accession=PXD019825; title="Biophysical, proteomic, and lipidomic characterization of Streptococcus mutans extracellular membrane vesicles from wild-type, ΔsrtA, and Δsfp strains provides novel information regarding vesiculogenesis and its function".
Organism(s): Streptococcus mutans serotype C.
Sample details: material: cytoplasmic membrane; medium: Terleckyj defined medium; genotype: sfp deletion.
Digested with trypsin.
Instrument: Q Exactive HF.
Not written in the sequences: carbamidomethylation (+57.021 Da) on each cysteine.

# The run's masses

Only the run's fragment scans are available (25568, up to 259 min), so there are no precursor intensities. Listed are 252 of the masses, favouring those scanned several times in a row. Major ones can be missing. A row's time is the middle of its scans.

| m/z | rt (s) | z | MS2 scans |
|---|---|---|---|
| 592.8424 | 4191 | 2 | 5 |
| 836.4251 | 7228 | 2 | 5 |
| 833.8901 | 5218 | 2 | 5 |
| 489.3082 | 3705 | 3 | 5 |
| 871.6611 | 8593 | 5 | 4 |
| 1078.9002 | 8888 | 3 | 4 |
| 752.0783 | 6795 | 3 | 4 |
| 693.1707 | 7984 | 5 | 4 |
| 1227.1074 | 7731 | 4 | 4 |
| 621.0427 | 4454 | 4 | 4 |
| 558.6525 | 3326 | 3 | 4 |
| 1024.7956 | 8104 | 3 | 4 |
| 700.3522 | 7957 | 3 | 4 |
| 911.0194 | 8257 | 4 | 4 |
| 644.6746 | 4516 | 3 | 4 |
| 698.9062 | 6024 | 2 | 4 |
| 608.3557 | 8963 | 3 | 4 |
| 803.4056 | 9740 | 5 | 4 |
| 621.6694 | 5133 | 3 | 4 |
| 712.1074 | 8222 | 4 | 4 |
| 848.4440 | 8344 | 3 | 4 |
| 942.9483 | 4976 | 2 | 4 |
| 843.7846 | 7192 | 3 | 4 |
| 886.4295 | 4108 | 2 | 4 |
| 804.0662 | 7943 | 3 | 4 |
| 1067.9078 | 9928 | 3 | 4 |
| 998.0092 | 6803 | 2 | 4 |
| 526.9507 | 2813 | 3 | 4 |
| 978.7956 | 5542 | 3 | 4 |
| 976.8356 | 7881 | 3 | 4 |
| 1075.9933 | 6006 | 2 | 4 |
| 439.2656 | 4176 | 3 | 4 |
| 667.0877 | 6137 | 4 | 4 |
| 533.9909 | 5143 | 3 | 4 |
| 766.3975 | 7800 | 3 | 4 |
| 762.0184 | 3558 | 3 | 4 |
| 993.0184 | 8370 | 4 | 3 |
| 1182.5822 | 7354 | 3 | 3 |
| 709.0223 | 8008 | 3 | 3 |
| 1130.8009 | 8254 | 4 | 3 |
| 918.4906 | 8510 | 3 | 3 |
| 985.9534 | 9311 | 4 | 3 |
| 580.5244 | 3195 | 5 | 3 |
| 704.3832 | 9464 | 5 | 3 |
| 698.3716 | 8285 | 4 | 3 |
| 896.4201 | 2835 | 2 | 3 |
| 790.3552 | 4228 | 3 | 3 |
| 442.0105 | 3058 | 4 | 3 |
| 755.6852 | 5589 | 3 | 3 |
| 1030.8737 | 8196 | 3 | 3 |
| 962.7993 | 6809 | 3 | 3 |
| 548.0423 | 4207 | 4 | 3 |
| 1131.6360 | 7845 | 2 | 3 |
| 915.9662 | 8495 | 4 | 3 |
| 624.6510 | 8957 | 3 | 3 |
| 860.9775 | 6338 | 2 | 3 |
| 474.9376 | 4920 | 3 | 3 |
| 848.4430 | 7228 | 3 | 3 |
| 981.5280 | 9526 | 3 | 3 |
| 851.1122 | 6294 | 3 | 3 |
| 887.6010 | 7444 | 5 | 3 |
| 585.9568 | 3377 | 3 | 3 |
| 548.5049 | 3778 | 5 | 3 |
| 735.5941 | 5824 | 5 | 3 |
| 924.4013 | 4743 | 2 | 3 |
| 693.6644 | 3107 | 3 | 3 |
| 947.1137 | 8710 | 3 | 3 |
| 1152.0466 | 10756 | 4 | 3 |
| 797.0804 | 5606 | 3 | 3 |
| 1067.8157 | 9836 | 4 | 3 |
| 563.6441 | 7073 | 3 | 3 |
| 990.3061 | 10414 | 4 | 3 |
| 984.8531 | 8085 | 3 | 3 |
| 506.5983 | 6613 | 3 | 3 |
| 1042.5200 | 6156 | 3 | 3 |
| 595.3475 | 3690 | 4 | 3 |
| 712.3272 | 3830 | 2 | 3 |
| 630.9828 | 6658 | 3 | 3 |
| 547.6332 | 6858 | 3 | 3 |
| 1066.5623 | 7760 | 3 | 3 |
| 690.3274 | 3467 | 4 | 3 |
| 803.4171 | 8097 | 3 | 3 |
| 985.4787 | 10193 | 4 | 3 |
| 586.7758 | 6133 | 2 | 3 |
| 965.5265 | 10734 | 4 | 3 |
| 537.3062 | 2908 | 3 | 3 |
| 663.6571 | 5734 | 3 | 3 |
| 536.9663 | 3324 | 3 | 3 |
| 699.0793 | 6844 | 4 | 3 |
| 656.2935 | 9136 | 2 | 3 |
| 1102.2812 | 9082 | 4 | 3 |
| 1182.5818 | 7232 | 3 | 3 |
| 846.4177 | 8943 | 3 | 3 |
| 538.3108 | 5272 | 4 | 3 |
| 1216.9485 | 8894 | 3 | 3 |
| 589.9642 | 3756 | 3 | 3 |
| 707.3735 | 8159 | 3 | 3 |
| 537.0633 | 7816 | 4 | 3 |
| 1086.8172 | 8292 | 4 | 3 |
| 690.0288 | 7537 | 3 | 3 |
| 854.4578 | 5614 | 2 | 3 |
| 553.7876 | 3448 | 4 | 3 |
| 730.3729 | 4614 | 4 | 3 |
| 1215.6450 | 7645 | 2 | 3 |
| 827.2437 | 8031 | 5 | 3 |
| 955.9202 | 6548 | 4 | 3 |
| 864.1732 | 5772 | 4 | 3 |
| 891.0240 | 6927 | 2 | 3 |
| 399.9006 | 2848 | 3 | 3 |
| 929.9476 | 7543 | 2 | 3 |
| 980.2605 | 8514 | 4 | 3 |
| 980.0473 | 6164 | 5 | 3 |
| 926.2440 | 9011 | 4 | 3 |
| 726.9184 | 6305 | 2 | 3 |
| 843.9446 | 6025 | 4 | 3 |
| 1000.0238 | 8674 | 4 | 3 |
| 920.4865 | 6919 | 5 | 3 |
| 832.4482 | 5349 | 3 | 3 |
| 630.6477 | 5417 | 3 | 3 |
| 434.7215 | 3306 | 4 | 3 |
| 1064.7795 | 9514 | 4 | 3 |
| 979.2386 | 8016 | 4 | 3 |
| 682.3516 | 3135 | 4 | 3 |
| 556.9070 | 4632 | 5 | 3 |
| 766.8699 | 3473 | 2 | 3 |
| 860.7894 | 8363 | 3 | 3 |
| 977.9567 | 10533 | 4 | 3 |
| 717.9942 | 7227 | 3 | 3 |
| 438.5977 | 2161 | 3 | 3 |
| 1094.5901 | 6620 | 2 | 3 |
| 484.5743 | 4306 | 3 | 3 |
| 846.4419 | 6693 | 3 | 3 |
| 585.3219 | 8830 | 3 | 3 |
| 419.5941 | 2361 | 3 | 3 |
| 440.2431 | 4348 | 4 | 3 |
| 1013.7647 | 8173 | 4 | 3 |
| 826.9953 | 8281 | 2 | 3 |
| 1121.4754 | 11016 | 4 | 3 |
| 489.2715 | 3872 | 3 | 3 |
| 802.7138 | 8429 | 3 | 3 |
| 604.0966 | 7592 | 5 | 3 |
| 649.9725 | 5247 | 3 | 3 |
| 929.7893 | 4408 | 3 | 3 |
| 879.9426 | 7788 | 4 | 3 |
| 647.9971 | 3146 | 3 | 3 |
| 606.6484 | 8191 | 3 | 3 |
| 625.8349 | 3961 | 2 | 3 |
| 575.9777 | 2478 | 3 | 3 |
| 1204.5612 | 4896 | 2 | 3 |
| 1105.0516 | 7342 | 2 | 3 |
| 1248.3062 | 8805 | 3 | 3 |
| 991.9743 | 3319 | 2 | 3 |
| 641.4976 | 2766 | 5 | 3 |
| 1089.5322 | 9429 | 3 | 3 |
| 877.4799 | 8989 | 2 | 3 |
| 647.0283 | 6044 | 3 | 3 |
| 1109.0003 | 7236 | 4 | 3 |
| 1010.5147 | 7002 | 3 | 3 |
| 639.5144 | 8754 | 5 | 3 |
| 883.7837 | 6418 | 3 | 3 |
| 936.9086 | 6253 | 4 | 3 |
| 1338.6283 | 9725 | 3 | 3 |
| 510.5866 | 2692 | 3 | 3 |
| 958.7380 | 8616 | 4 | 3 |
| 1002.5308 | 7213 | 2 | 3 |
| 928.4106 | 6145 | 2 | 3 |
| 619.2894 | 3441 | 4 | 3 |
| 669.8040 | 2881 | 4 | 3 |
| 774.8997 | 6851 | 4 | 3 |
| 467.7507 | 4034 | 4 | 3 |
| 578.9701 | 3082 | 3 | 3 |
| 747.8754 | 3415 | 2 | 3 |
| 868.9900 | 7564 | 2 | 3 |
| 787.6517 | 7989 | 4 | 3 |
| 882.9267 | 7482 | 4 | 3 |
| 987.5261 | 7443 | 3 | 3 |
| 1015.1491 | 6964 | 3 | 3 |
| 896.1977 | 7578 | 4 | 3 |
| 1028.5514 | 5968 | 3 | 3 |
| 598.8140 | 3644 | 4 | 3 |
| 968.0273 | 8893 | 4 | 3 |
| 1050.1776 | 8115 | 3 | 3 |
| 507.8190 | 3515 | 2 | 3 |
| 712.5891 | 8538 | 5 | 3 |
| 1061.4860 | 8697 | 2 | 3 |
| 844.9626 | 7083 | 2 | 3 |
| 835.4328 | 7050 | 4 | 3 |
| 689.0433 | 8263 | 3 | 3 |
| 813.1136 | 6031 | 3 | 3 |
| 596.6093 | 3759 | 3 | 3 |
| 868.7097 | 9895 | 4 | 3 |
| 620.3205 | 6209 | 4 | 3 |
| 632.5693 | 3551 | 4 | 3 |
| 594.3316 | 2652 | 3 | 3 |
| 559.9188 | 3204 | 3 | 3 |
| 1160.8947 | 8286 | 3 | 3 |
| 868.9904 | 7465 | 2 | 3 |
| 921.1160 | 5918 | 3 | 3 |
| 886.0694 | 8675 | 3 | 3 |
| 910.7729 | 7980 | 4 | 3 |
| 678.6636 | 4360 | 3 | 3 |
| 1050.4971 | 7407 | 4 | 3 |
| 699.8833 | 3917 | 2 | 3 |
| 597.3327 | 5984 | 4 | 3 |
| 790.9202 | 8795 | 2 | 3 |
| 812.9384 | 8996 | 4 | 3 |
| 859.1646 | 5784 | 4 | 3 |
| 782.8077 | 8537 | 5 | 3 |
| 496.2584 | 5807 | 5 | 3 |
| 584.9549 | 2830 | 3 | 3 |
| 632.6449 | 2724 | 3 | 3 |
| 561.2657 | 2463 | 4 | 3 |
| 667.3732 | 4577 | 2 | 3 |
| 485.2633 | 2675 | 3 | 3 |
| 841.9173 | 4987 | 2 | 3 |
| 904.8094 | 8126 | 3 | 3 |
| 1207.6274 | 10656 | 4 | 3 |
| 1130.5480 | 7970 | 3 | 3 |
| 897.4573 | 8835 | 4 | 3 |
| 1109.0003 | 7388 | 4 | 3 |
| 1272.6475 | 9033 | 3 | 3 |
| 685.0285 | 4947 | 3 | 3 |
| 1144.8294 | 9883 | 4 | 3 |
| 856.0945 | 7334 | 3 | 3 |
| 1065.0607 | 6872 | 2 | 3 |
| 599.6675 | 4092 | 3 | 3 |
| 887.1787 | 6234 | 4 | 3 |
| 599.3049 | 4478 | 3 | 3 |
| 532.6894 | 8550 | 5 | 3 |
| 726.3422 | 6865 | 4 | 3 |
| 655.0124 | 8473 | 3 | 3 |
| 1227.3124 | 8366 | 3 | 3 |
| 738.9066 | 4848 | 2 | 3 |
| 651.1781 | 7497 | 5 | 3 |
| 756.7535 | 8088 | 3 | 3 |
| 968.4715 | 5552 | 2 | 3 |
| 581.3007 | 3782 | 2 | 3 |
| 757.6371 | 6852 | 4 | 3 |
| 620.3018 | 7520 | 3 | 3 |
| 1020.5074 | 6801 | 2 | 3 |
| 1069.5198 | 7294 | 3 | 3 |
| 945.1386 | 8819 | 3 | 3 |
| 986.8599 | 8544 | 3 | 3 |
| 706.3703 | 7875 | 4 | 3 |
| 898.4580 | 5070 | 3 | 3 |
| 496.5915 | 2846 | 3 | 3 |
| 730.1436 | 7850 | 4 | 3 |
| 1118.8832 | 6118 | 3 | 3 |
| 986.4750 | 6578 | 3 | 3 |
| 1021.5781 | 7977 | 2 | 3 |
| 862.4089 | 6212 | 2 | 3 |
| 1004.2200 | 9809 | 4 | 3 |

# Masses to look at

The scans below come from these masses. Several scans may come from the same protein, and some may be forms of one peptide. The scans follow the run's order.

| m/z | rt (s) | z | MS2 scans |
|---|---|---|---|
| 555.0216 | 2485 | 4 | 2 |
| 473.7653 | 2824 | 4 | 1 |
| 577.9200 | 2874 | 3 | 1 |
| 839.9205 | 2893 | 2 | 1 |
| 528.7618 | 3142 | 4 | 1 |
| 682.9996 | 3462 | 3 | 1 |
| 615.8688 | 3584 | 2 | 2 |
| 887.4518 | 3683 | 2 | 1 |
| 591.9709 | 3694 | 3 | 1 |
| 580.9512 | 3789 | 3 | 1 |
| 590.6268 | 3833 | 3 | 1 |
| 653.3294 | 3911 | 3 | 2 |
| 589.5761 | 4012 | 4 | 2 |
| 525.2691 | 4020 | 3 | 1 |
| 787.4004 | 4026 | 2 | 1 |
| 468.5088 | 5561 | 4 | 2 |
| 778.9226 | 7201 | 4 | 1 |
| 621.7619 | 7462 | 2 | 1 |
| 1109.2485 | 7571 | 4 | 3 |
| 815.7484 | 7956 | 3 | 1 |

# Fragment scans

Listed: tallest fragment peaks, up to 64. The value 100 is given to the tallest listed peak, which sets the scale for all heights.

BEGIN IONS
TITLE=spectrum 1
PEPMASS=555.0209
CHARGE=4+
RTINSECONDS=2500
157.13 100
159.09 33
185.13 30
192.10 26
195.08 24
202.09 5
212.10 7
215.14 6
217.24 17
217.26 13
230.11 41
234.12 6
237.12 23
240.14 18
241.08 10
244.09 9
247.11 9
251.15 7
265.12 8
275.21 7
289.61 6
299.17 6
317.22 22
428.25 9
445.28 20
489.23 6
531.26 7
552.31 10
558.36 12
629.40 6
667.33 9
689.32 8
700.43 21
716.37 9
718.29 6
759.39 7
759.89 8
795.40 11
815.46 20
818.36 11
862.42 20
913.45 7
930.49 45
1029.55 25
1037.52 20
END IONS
Peak identities: 275.21 (y2 +KK) | 552.31 (y4 +NY) | 667.33 (y5 +D) | 795.40 (y6 +Q) | 1037.52 (y8 +EL) | 862.42 (y14^2) | 230.11 (b2 +TQ) | 212.10 (b2-H2O)
Proposed sequence: TQYTSDQDLKELQDNYKK
Posterior probability: 0.90
Source protein: Uncharacterized protein (SMU_1644c, Q8DSW4)

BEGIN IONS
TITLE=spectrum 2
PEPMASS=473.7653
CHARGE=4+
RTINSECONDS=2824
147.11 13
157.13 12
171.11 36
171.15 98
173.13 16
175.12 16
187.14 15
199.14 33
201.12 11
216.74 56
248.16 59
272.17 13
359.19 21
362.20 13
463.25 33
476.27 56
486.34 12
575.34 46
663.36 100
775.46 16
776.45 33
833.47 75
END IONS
Peak identities: 147.11 (y1 +K) | 248.16 (y2 +T) | 476.27 (y4 +VE) | 575.34 (y5 +V) | 775.46 (y7 +TV) | 199.14 (b2 +VV) | 359.19 (y3-H2O) | 171.15 (a2) | 173.13 (int(TV-CO)) | 201.12 (int(TV))
Proposed sequence: VVSDKMDKTITVVVETK
Posterior probability: 0.90
Source protein: Small ribosomal subunit protein uS17 (rpsQ, Q8DS22)
Probable second peptide in the scan: LGLSLTGTGK, 2+, precursor 473.78. Ions: 171.11 (b2) | 362.20 (y4) | 463.25 (y5) | 663.36 (y7) | 776.45 (y8) | 833.47 (y9)

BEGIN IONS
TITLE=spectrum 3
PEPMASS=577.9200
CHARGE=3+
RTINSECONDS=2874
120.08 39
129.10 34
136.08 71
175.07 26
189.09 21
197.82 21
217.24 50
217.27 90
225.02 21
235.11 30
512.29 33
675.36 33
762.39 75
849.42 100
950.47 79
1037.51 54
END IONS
Peak identities: 512.29 (y4) | 675.36 (y5 +Y) | 762.39 (y6 +S) | 849.42 (y7 +S) | 950.47 (y8 +T) | 1037.51 (y9 +S) | 175.07 (a2) | 189.09 (int(TS)) | 120.08 (immonium F) | 136.08 (immonium Y)
Proposed sequence: N[Deamidated]SEDFTSTSSYSHIR
Posterior probability: 0.85
Source protein: Uncharacterized protein (SMU_1644c, Q8DSW4)

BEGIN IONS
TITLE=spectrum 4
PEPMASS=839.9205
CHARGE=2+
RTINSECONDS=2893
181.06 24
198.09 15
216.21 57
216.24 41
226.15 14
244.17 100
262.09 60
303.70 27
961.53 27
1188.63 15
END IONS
Peak identities: 244.17 (y2 +PK) | 961.53 (y9) | 1188.63 (y11 +NI) | 262.09 (b2 +NM[Oxidation]) | 226.15 (y2-H2O) | 198.09 (b2-CH4SO)
Proposed sequence: NM[Oxidation]QTNIEISSSTIPK
Posterior probability: 0.90
Source protein: Biofilm regulatory protein A (brpA, Q8DVR0)

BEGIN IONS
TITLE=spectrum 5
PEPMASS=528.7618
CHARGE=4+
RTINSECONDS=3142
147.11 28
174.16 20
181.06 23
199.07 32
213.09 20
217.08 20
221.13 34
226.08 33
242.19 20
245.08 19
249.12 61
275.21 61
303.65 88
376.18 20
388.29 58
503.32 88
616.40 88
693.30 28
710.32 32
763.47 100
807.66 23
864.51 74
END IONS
Peak identities: 147.11 (y1 +K) | 275.21 (y2 +K) | 388.29 (y3 +I) | 503.32 (y4 +D) | 616.40 (y5 +L) | 763.47 (y6 +F) | 864.51 (y7 +T) | 226.08 (b2-H2O) | 710.32 (b6-H2O) | 217.08 (int(ED-CO)) | 221.13 (int(TF-CO)) | 242.19 (int(IK)) | 245.08 (int(ED)) | 249.12 (int(TF)) | 376.18 (int(FLD))
Proposed sequence: ENKQNNFEDETFLDIKK
Posterior probability: 0.90
Source protein: Uncharacterized protein (SMU_1644c, Q8DSW4)

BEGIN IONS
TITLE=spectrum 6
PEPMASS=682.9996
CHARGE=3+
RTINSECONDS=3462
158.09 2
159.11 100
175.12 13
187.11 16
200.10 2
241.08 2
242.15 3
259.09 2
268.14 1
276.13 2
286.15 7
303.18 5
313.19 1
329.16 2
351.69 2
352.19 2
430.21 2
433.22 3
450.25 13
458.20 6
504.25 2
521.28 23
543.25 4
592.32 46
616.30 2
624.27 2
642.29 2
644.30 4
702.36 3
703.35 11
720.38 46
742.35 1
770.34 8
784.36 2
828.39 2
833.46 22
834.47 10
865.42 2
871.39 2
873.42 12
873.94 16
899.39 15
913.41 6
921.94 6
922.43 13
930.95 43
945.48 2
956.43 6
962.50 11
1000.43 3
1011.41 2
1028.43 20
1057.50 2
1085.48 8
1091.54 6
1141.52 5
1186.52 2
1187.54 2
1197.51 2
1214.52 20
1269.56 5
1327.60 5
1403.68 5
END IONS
Peak identities: 175.12 (y1 +R) | 303.18 (y2 +Q) | 450.25 (y3 +F) | 521.28 (y4 +A) | 592.32 (y5 +A) | 720.38 (y6 +Q) | 833.46 (y7 +L) | 962.50 (y8 +E) | 1091.54 (y9 +E) | 1403.68 (y12 +PSQ) | 702.36 (y12^2) | 873.42 (y15^2 +GRE) | 930.95 (y16^2 +N[Deamidated]) | 187.11 (b2 +SV) | 644.30 (b6) | 828.39 (b8 +PS) | 956.43 (b9 +Q) | 1085.48 (b10 +E) | 543.25 (b10^2) | 1214.52 (b11 +E) | 1327.60 (b12 +L) | 158.09 (y1-NH3) | 286.15 (y2-NH3) | 433.22 (y3-NH3) | 504.25 (y4-NH3) | 703.35 (y6-NH3) | 352.19 (y6-NH3^2) | 945.48 (y8-NH3) | 921.94 (y16-H2O^2) | 922.43 (y16-NH3^2) | 1197.51 (b11-NH3) | 159.11 (a2) | 616.30 (a6) | 200.10 (int(QA)) | 241.08 (int(EE-H2O)) | 242.15 (int(LQ)) | 259.09 (int(EE)) | 276.13 (int(FQ)) | 329.16 (int(N[Deamidated]GR)) | 458.20 (int(N[Deamidated]GRE))
Proposed sequence: SVN[Deamidated]GREPSQEELQAAFQR
Posterior probability: 0.90
Source protein: Uncharacterized protein (SMU_1644c, Q8DSW4)

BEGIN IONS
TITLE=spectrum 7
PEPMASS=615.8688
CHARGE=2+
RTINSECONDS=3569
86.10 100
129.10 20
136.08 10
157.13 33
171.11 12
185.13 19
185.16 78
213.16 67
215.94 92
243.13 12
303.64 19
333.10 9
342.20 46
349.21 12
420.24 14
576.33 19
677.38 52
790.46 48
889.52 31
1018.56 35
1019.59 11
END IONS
Peak identities: 349.21 (y3 +TTK) | 420.24 (y4 +A) | 576.33 (y6 +GV) | 677.38 (y7 +T) | 790.46 (y8 +I) | 889.52 (y9 +V) | 1018.56 (y10 +E) | 213.16 (b2 +VL) | 342.20 (b3 +E) | 129.10 (y1-H2O) | 185.16 (a2) | 171.11 (int(VA)) | 243.13 (int(LE)) | 86.10 (immonium L/I)
Proposed sequence: VLEVITGVATTK
Posterior probability: 0.99
Source protein: Asp23/Gls24 family envelope stress response protein (IGS65_009225, A0AAX1K5B7)

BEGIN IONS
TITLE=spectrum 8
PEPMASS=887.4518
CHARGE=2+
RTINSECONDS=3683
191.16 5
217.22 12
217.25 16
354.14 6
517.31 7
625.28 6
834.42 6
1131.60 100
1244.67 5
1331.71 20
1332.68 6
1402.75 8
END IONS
Peak identities: 517.31 (y4) | 834.42 (y7 +TTD) | 1131.60 (y10 +PSL) | 1244.67 (y11 +L) | 1331.71 (y12 +S) | 1402.75 (y13 +A) | 354.14 (b3-H2O) | 625.28 (b6-H2O)
Proposed sequence: ENQASLPSLTTDQTIR
Posterior probability: 0.90
Source protein: Endonuclease MutS2 (mutS2, Q8DSD1)

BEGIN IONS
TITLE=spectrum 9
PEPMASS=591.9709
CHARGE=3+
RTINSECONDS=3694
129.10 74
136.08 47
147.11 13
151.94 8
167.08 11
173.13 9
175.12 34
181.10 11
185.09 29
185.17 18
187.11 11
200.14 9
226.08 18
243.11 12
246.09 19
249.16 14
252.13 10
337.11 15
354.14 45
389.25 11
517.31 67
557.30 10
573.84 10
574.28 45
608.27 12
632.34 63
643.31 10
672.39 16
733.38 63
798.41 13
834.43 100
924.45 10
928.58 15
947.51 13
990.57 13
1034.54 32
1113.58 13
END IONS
Peak identities: 175.12 (y1 +R) | 389.25 (y3 +TI) | 517.31 (y4 +Q) | 632.34 (y5 +D) | 733.38 (y6 +T) | 834.43 (y7 +T) | 947.51 (y8 +L) | 1034.54 (y9 +S) | 643.31 (b6) | 1113.58 (y10-H2O) | 557.30 (y10-H2O^2) | 226.08 (b2-H2O) | 354.14 (b3-H2O) | 167.08 (int(PS-H2O)) | 185.09 (int(PS)) | 243.11 (int(NQ))
Proposed sequence: ENQASLPSLTTDQTIR
Posterior probability: 0.99
Source protein: Endonuclease MutS2 (mutS2, Q8DSD1)

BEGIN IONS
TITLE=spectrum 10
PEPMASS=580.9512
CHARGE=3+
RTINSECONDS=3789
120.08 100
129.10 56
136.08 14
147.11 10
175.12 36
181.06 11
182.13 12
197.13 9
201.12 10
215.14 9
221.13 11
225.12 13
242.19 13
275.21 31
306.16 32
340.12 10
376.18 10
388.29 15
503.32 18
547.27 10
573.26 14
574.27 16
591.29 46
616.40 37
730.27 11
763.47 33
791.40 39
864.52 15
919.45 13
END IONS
Compared with scan 5, this peptide measures about 371.19 Da lighter. The peaks in common include scan 5's y1, y2, y3, y4, y5, y6 and y7.
Peak identities: 147.11 (y1 +K) | 275.21 (y2 +K) | 388.29 (y3 +I) | 503.32 (y4 +D) | 616.40 (y5 +L) | 763.47 (y6 +F) | 864.52 (y7 +T) | 129.10 (y1-H2O) | 340.12 (b3-NH3) | 730.27 (b6-H2O) | 242.19 (int(IK)) | 120.08 (immonium F)
Proposed sequence: QNNFEDETFLDIKK
Posterior probability: 0.99
Source protein: Uncharacterized protein (SMU_1644c, Q8DSW4)

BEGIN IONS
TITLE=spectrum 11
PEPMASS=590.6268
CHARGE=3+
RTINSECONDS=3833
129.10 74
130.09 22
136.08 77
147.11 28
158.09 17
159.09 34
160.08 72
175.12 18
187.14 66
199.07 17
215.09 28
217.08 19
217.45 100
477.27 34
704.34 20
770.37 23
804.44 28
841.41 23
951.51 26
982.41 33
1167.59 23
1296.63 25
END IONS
Peak identities: 147.11 (y1 +K) | 477.27 (y4 +KSD) | 804.44 (y7 +DLV) | 951.51 (y8 +F) | 1167.59 (y10 +SE) | 1296.63 (y11 +E) | 129.10 (y1-H2O) | 130.09 (y1-NH3) | 704.34 (y12-NH3^2) | 215.09 (b2-H2O)
Proposed sequence: MTLQESEFDLVKSDK
Posterior probability: 0.90
Source protein: Endonuclease MutS2 (mutS2, Q8DSD1)

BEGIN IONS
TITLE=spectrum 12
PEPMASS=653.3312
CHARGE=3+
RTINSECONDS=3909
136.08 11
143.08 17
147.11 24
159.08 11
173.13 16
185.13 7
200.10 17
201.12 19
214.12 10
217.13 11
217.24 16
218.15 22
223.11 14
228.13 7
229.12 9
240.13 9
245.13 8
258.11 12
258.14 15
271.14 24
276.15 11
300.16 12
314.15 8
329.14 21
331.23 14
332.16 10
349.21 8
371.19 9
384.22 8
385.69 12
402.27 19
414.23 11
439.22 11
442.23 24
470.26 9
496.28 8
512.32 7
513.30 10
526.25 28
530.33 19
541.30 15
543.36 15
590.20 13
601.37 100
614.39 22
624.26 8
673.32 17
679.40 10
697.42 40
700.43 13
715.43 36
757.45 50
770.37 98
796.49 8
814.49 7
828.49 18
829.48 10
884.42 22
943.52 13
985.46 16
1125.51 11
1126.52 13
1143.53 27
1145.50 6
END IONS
Peak identities: 147.11 (y1 +K) | 218.15 (y2 +A) | 331.23 (y3 +I) | 402.27 (y4 +A) | 530.33 (y5 +Q) | 601.37 (y6 +A) | 700.43 (y7 +V) | 757.45 (y8 +G) | 828.49 (y9 +A) | 943.52 (y10 +D) | 143.08 (b2 +AA) | 214.12 (b3 +A) | 329.14 (b4 +D) | 442.23 (b5 +L) | 541.30 (b6 +V) | 201.12 (y2-NH3) | 513.30 (y5-NH3) | 414.23 (a5) | 228.13 (int(AGV)) | 240.13 (int(VTG-H2O)) | 258.11 (int(AAD)) | 258.14 (int(VTG)) | 271.14 (int(AQA)) | 300.16 (int(ADL)) | 371.19 (int(AADL)) | 384.22 (int(AQAI))
Proposed sequence: AAADLVTGSNDDAGVAQAIAK
Posterior probability: 0.99
Source protein: Cof-type HAD-IIB family hydrolase (IGS65_005730, A0AAX1K0Z1)
Probable second peptide in the scan: KTVTLATVGTTNPFSYEK, 3+, precursor 653.01. Ions: 276.15 (y2) | 439.22 (y3) | 526.25 (y4) | 614.39 (b6) | 673.32 (y5) | 715.43 (b7) | 770.37 (y6) | 884.42 (y7) | 985.46 (y8) | 1143.53 (y10)

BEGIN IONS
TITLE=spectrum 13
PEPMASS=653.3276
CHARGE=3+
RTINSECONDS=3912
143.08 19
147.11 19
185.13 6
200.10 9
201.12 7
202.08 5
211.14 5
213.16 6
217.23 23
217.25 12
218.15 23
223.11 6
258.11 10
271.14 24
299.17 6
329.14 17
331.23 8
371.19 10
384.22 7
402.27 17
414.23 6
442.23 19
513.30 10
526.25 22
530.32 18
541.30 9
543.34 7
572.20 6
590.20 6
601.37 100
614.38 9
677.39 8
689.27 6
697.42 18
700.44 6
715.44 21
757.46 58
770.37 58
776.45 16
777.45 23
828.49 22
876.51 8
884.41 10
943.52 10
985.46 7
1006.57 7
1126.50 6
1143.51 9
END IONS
Same precursor as scan 12 and at about the same time. Recurring here: that scan's y2, y3, y4, y6, y7, y8, y9 and y10.
Peak identities: 147.11 (y1 +K) | 218.15 (y2 +A) | 331.23 (y3 +I) | 402.27 (y4 +A) | 601.37 (y6 +AQ) | 700.44 (y7 +V) | 757.46 (y8 +G) | 828.49 (y9 +A) | 943.52 (y10 +D) | 143.08 (b2 +AA) | 329.14 (b4 +AD) | 442.23 (b5 +L) | 541.30 (b6 +V) | 201.12 (y2-NH3) | 513.30 (y5-NH3) | 414.23 (a5) | 185.13 (int(AI)) | 200.10 (int(AQ)) | 202.08 (int(SN)) | 213.16 (int(LV)) | 258.11 (int(AAD)) | 271.14 (int(AQA)) | 299.17 (int(VAQ)) | 371.19 (int(AADL)) | 384.22 (int(AQAI))
Proposed sequence: AAADLVTGSNDDAGVAQAIAK
Posterior probability: 0.90
Source protein: Cof-type HAD-IIB family hydrolase (IGS65_005730, A0AAX1K0Z1)
Probable second peptide in the scan: KTVTLATVGTTNPFSYEK, 3+, precursor 653.01. Ions: 526.25 (y4) | 715.44 (b7) | 770.37 (y6) | 884.41 (y7) | 985.46 (y8)

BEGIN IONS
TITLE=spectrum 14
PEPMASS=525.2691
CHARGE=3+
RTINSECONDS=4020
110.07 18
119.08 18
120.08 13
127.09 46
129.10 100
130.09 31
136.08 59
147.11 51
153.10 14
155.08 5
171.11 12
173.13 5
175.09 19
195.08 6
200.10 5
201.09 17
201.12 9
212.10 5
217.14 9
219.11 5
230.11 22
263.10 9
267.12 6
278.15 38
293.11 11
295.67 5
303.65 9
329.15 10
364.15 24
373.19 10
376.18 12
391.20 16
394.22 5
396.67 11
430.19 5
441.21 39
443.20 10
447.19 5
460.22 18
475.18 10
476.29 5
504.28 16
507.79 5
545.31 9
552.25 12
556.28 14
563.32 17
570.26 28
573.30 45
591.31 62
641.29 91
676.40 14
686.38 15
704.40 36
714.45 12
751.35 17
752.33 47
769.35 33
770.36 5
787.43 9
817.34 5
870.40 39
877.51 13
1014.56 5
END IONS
Peak identities: 147.11 (y1 +K) | 278.15 (y2 +M) | 441.21 (y3 +Y) | 570.26 (y4 +E) | 641.29 (y5 +A) | 769.35 (y6 +Q) | 870.40 (y7 +T) | 391.20 (b3 +KFD) | 504.28 (b4 +L) | 591.31 (b5 +S) | 704.40 (b6 +I) | 129.10 (y1-H2O) | 130.09 (y1-NH3) | 552.25 (y4-H2O) | 751.35 (y6-H2O) | 752.33 (y6-NH3) | 373.19 (b3-H2O) | 573.30 (b5-H2O) | 686.38 (b6-H2O) | 787.43 (b7-H2O) | 394.22 (b7-H2O^2) | 563.32 (a5) | 676.40 (a6) | 173.13 (int(LS-CO)) | 200.10 (int(QA)) | 201.09 (int(AE)) | 201.12 (int(LS)) | 212.10 (int(TQ-H2O)) | 230.11 (int(TQ)) | 263.10 (int(FD)) | 293.11 (int(EY)) | 329.15 (int(QAE)) | 364.15 (int(AEY)) | 430.19 (int(TQAE)) | 120.08 (immonium F) | 136.08 (immonium Y)
Proposed sequence: KFDLSITQAEYMK
Posterior probability: 0.99
Source protein: Uncharacterized protein (SMU_1644c, Q8DSW4)

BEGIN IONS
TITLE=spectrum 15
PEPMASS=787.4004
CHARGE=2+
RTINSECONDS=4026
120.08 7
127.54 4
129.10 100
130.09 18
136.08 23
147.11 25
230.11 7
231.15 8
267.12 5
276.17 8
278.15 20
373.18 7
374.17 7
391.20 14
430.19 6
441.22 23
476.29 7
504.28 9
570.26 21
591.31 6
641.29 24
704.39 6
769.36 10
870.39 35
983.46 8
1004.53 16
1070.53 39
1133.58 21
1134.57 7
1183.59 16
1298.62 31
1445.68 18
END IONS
Same neutral mass as scan 14, at another charge and at about the same time. Recurring here: that scan's b6, y1, y2, y3, y4, y5, y6 and y7.
Peak identities: 147.11 (y1 +K) | 278.15 (y2 +M) | 441.22 (y3 +Y) | 570.26 (y4 +E) | 641.29 (y5 +A) | 769.36 (y6 +Q) | 870.39 (y7 +T) | 1070.53 (y9 +SI) | 1183.59 (y10 +L) | 1298.62 (y11 +D) | 1445.68 (y12 +F) | 276.17 (b2 +KF) | 391.20 (b3 +D) | 504.28 (b4 +L) | 591.31 (b5 +S) | 704.39 (b6 +I) | 1004.53 (b9 +TQA) | 1133.58 (b10 +E) | 129.10 (y1-H2O) | 130.09 (y1-NH3) | 373.18 (b3-H2O) | 374.17 (b3-NH3) | 476.29 (a4) | 230.11 (int(TQ)) | 430.19 (int(TQAE)) | 120.08 (immonium F) | 136.08 (immonium Y)
Proposed sequence: KFDLSITQAEYMK
Posterior probability: 0.99
Source protein: Uncharacterized protein (SMU_1644c, Q8DSW4)

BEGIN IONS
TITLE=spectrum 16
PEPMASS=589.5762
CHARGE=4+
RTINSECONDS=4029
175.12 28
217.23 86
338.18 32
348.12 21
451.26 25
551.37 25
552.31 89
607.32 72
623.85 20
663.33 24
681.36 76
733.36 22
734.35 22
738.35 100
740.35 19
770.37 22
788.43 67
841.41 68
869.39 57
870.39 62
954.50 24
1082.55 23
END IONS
Peak identities: 175.12 (y1 +R) | 338.18 (y2 +Y) | 451.26 (y3 +I) | 552.31 (y4 +T) | 681.36 (y5 +E) | 551.37 (b5) | 623.85 (b11^2) | 788.43 (b14^2 +LTD) | 663.33 (y5-H2O)
Proposed sequence: ALRPLPEKFHGLTDVETIYR
Posterior probability: 0.90
Source protein: Lysine--tRNA ligase (lysS, Q8DUW8)

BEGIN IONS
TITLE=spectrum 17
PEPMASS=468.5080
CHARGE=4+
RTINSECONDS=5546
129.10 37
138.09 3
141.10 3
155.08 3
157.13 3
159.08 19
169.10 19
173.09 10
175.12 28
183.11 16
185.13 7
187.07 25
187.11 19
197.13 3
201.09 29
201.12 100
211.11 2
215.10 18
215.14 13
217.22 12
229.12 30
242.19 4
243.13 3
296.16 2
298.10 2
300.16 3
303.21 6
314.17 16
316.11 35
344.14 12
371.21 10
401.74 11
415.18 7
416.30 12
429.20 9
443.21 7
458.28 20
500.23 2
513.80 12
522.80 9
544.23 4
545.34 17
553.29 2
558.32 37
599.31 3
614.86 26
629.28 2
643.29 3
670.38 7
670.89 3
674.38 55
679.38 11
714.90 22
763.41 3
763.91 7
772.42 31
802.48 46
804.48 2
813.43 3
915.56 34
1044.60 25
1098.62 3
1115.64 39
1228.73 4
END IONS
Peak identities: none
Proposed sequence: none found

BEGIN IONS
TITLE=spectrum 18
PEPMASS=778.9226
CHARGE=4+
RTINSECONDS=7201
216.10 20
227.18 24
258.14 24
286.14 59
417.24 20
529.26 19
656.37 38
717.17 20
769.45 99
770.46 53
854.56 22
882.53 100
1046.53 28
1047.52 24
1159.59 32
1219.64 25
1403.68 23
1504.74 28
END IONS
Peak identities: 417.24 (y3 +IER) | 1504.74 (y13) | 656.37 (b6) | 769.45 (b7 +I) | 882.53 (b8 +I) | 258.14 (int(GLS))
Proposed sequence: RLGLSEIIVAEAENLTNTDSDVNKIIER
Posterior probability: 0.60
Source protein: Endonuclease MutS2 (mutS2, Q8DSD1), if the peptide is right

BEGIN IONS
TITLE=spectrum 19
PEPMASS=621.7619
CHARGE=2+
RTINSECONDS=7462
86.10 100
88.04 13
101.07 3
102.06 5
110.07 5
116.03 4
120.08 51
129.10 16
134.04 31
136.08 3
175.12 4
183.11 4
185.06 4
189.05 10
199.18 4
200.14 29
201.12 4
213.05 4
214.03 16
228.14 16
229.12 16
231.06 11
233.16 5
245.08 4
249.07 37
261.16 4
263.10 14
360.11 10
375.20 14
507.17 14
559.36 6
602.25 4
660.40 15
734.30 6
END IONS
Peak identities: 134.04 (y1 +D) | 249.07 (y2 +D) | 228.14 (b2 +NL) | 375.20 (b3 +F) | 734.30 (b6 +DED) | 116.03 (y1-H2O) | 231.06 (y2-H2O) | 200.14 (a2) | 201.12 (int(LD-CO)) | 229.12 (int(LD)) | 233.16 (int(LF-CO)) | 245.08 (int(DE)) | 261.16 (int(LF)) | 263.10 (int(FD)) | 360.11 (int(DED)) | 507.17 (int(FDED)) | 86.10 (immonium L/I) | 88.04 (immonium D) | 102.06 (immonium E) | 120.08 (immonium F)
Proposed sequence: NLFDEDFLDD
Posterior probability: 0.99
Source protein: Asp23/Gls24 family envelope stress response protein (IGS65_009225, A0AAX1K5B7)

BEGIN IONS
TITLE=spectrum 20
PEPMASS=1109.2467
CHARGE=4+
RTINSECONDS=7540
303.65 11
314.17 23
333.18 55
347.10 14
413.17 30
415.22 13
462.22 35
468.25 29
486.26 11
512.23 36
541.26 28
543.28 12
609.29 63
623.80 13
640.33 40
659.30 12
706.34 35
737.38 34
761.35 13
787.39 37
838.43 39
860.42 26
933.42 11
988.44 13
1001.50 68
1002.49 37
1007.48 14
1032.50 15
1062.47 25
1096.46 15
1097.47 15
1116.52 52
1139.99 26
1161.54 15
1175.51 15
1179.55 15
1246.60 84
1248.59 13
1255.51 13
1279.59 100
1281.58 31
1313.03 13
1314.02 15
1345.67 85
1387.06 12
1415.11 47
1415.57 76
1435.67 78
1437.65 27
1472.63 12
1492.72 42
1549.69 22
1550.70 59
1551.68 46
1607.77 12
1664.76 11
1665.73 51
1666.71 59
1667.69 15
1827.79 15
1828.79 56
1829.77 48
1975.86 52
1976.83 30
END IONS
Peak identities: none
Proposed sequence: unknown

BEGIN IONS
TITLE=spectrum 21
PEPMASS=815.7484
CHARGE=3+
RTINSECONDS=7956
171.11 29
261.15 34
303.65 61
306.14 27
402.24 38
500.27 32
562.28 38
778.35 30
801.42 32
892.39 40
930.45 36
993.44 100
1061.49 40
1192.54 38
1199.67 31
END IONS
Peak identities: 261.15 (y2 +NK) | 562.28 (y5 +SDV) | 778.35 (y7 +TD) | 892.39 (y8 +N) | 993.44 (y9 +T) | 171.11 (b2 +LG) | 500.27 (b5 +LSE)
Proposed sequence: LGLSEIIVAEAENLTNTDSDVNK
Posterior probability: 0.90
Source protein: Endonuclease MutS2 (mutS2, Q8DSD1)

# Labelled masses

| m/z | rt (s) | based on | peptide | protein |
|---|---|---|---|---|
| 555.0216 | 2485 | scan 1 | TQYTSDQDLKELQDNYKK | Uncharacterized protein (Q8DSW4) |
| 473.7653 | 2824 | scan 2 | VVSDKMDKTITVVVETK | rpsQ |
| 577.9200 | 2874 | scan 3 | N[Deamidated]SEDFTSTSSYSHIR | Uncharacterized protein (Q8DSW4) |
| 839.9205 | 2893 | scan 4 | NM[Oxidation]QTNIEISSSTIPK | brpA |
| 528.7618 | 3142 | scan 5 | ENKQNNFEDETFLDIKK | Uncharacterized protein (Q8DSW4) |
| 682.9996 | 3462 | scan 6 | SVN[Deamidated]GREPSQEELQAAFQR | Uncharacterized protein (Q8DSW4) |
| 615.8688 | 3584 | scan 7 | VLEVITGVATTK | Asp23/Gls24 family envelope stress response protein (A0AAX1K5B7) |
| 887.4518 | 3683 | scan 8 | ENQASLPSLTTDQTIR | mutS2 |
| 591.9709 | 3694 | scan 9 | ENQASLPSLTTDQTIR | mutS2 |
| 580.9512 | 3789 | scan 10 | QNNFEDETFLDIKK | Uncharacterized protein (Q8DSW4) |
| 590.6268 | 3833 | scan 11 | MTLQESEFDLVKSDK | mutS2 |
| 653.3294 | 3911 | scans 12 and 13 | AAADLVTGSNDDAGVAQAIAK | Cof-type HAD-IIB family hydrolase (A0AAX1K0Z1) |
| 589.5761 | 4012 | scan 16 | ALRPLPEKFHGLTDVETIYR | lysS |
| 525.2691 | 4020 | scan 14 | KFDLSITQAEYMK | Uncharacterized protein (Q8DSW4) |
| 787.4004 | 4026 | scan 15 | KFDLSITQAEYMK | Uncharacterized protein (Q8DSW4) |
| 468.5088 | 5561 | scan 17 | not assigned | - |
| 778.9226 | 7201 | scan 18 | RLGLSEIIVAEAENLTNTDSDVNKIIER (uncertain) | mutS2, if the peptide is right |
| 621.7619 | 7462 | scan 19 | NLFDEDFLDD | Asp23/Gls24 family envelope stress response protein (A0AAX1K5B7) |
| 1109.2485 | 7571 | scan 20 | not assigned | - |
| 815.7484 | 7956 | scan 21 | LGLSEIIVAEAENLTNTDSDVNK | mutS2 |

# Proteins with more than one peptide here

- Scans 1, 3, 5, 6, 10, 14 and 15: 6 peptides of Uncharacterized protein (SMU_1644c, Q8DSW4). These scans cover residues 12-29, 102-118, 131-145, 156-168 and 180-197 of its 267 residues.
- Scans 7 and 19: 2 peptides of Asp23/Gls24 family envelope stress response protein (IGS65_009225, A0AAX1K5B7). These scans cover residues 15-26 and 120-129 of its 129 residues.
- Scans 8, 9, 11 and 21: 3 peptides of Endonuclease MutS2 (mutS2, Q8DSD1). These scans cover residues 283-298, 491-513 and 663-677 of its 776 residues. Scan 18 may belong here too.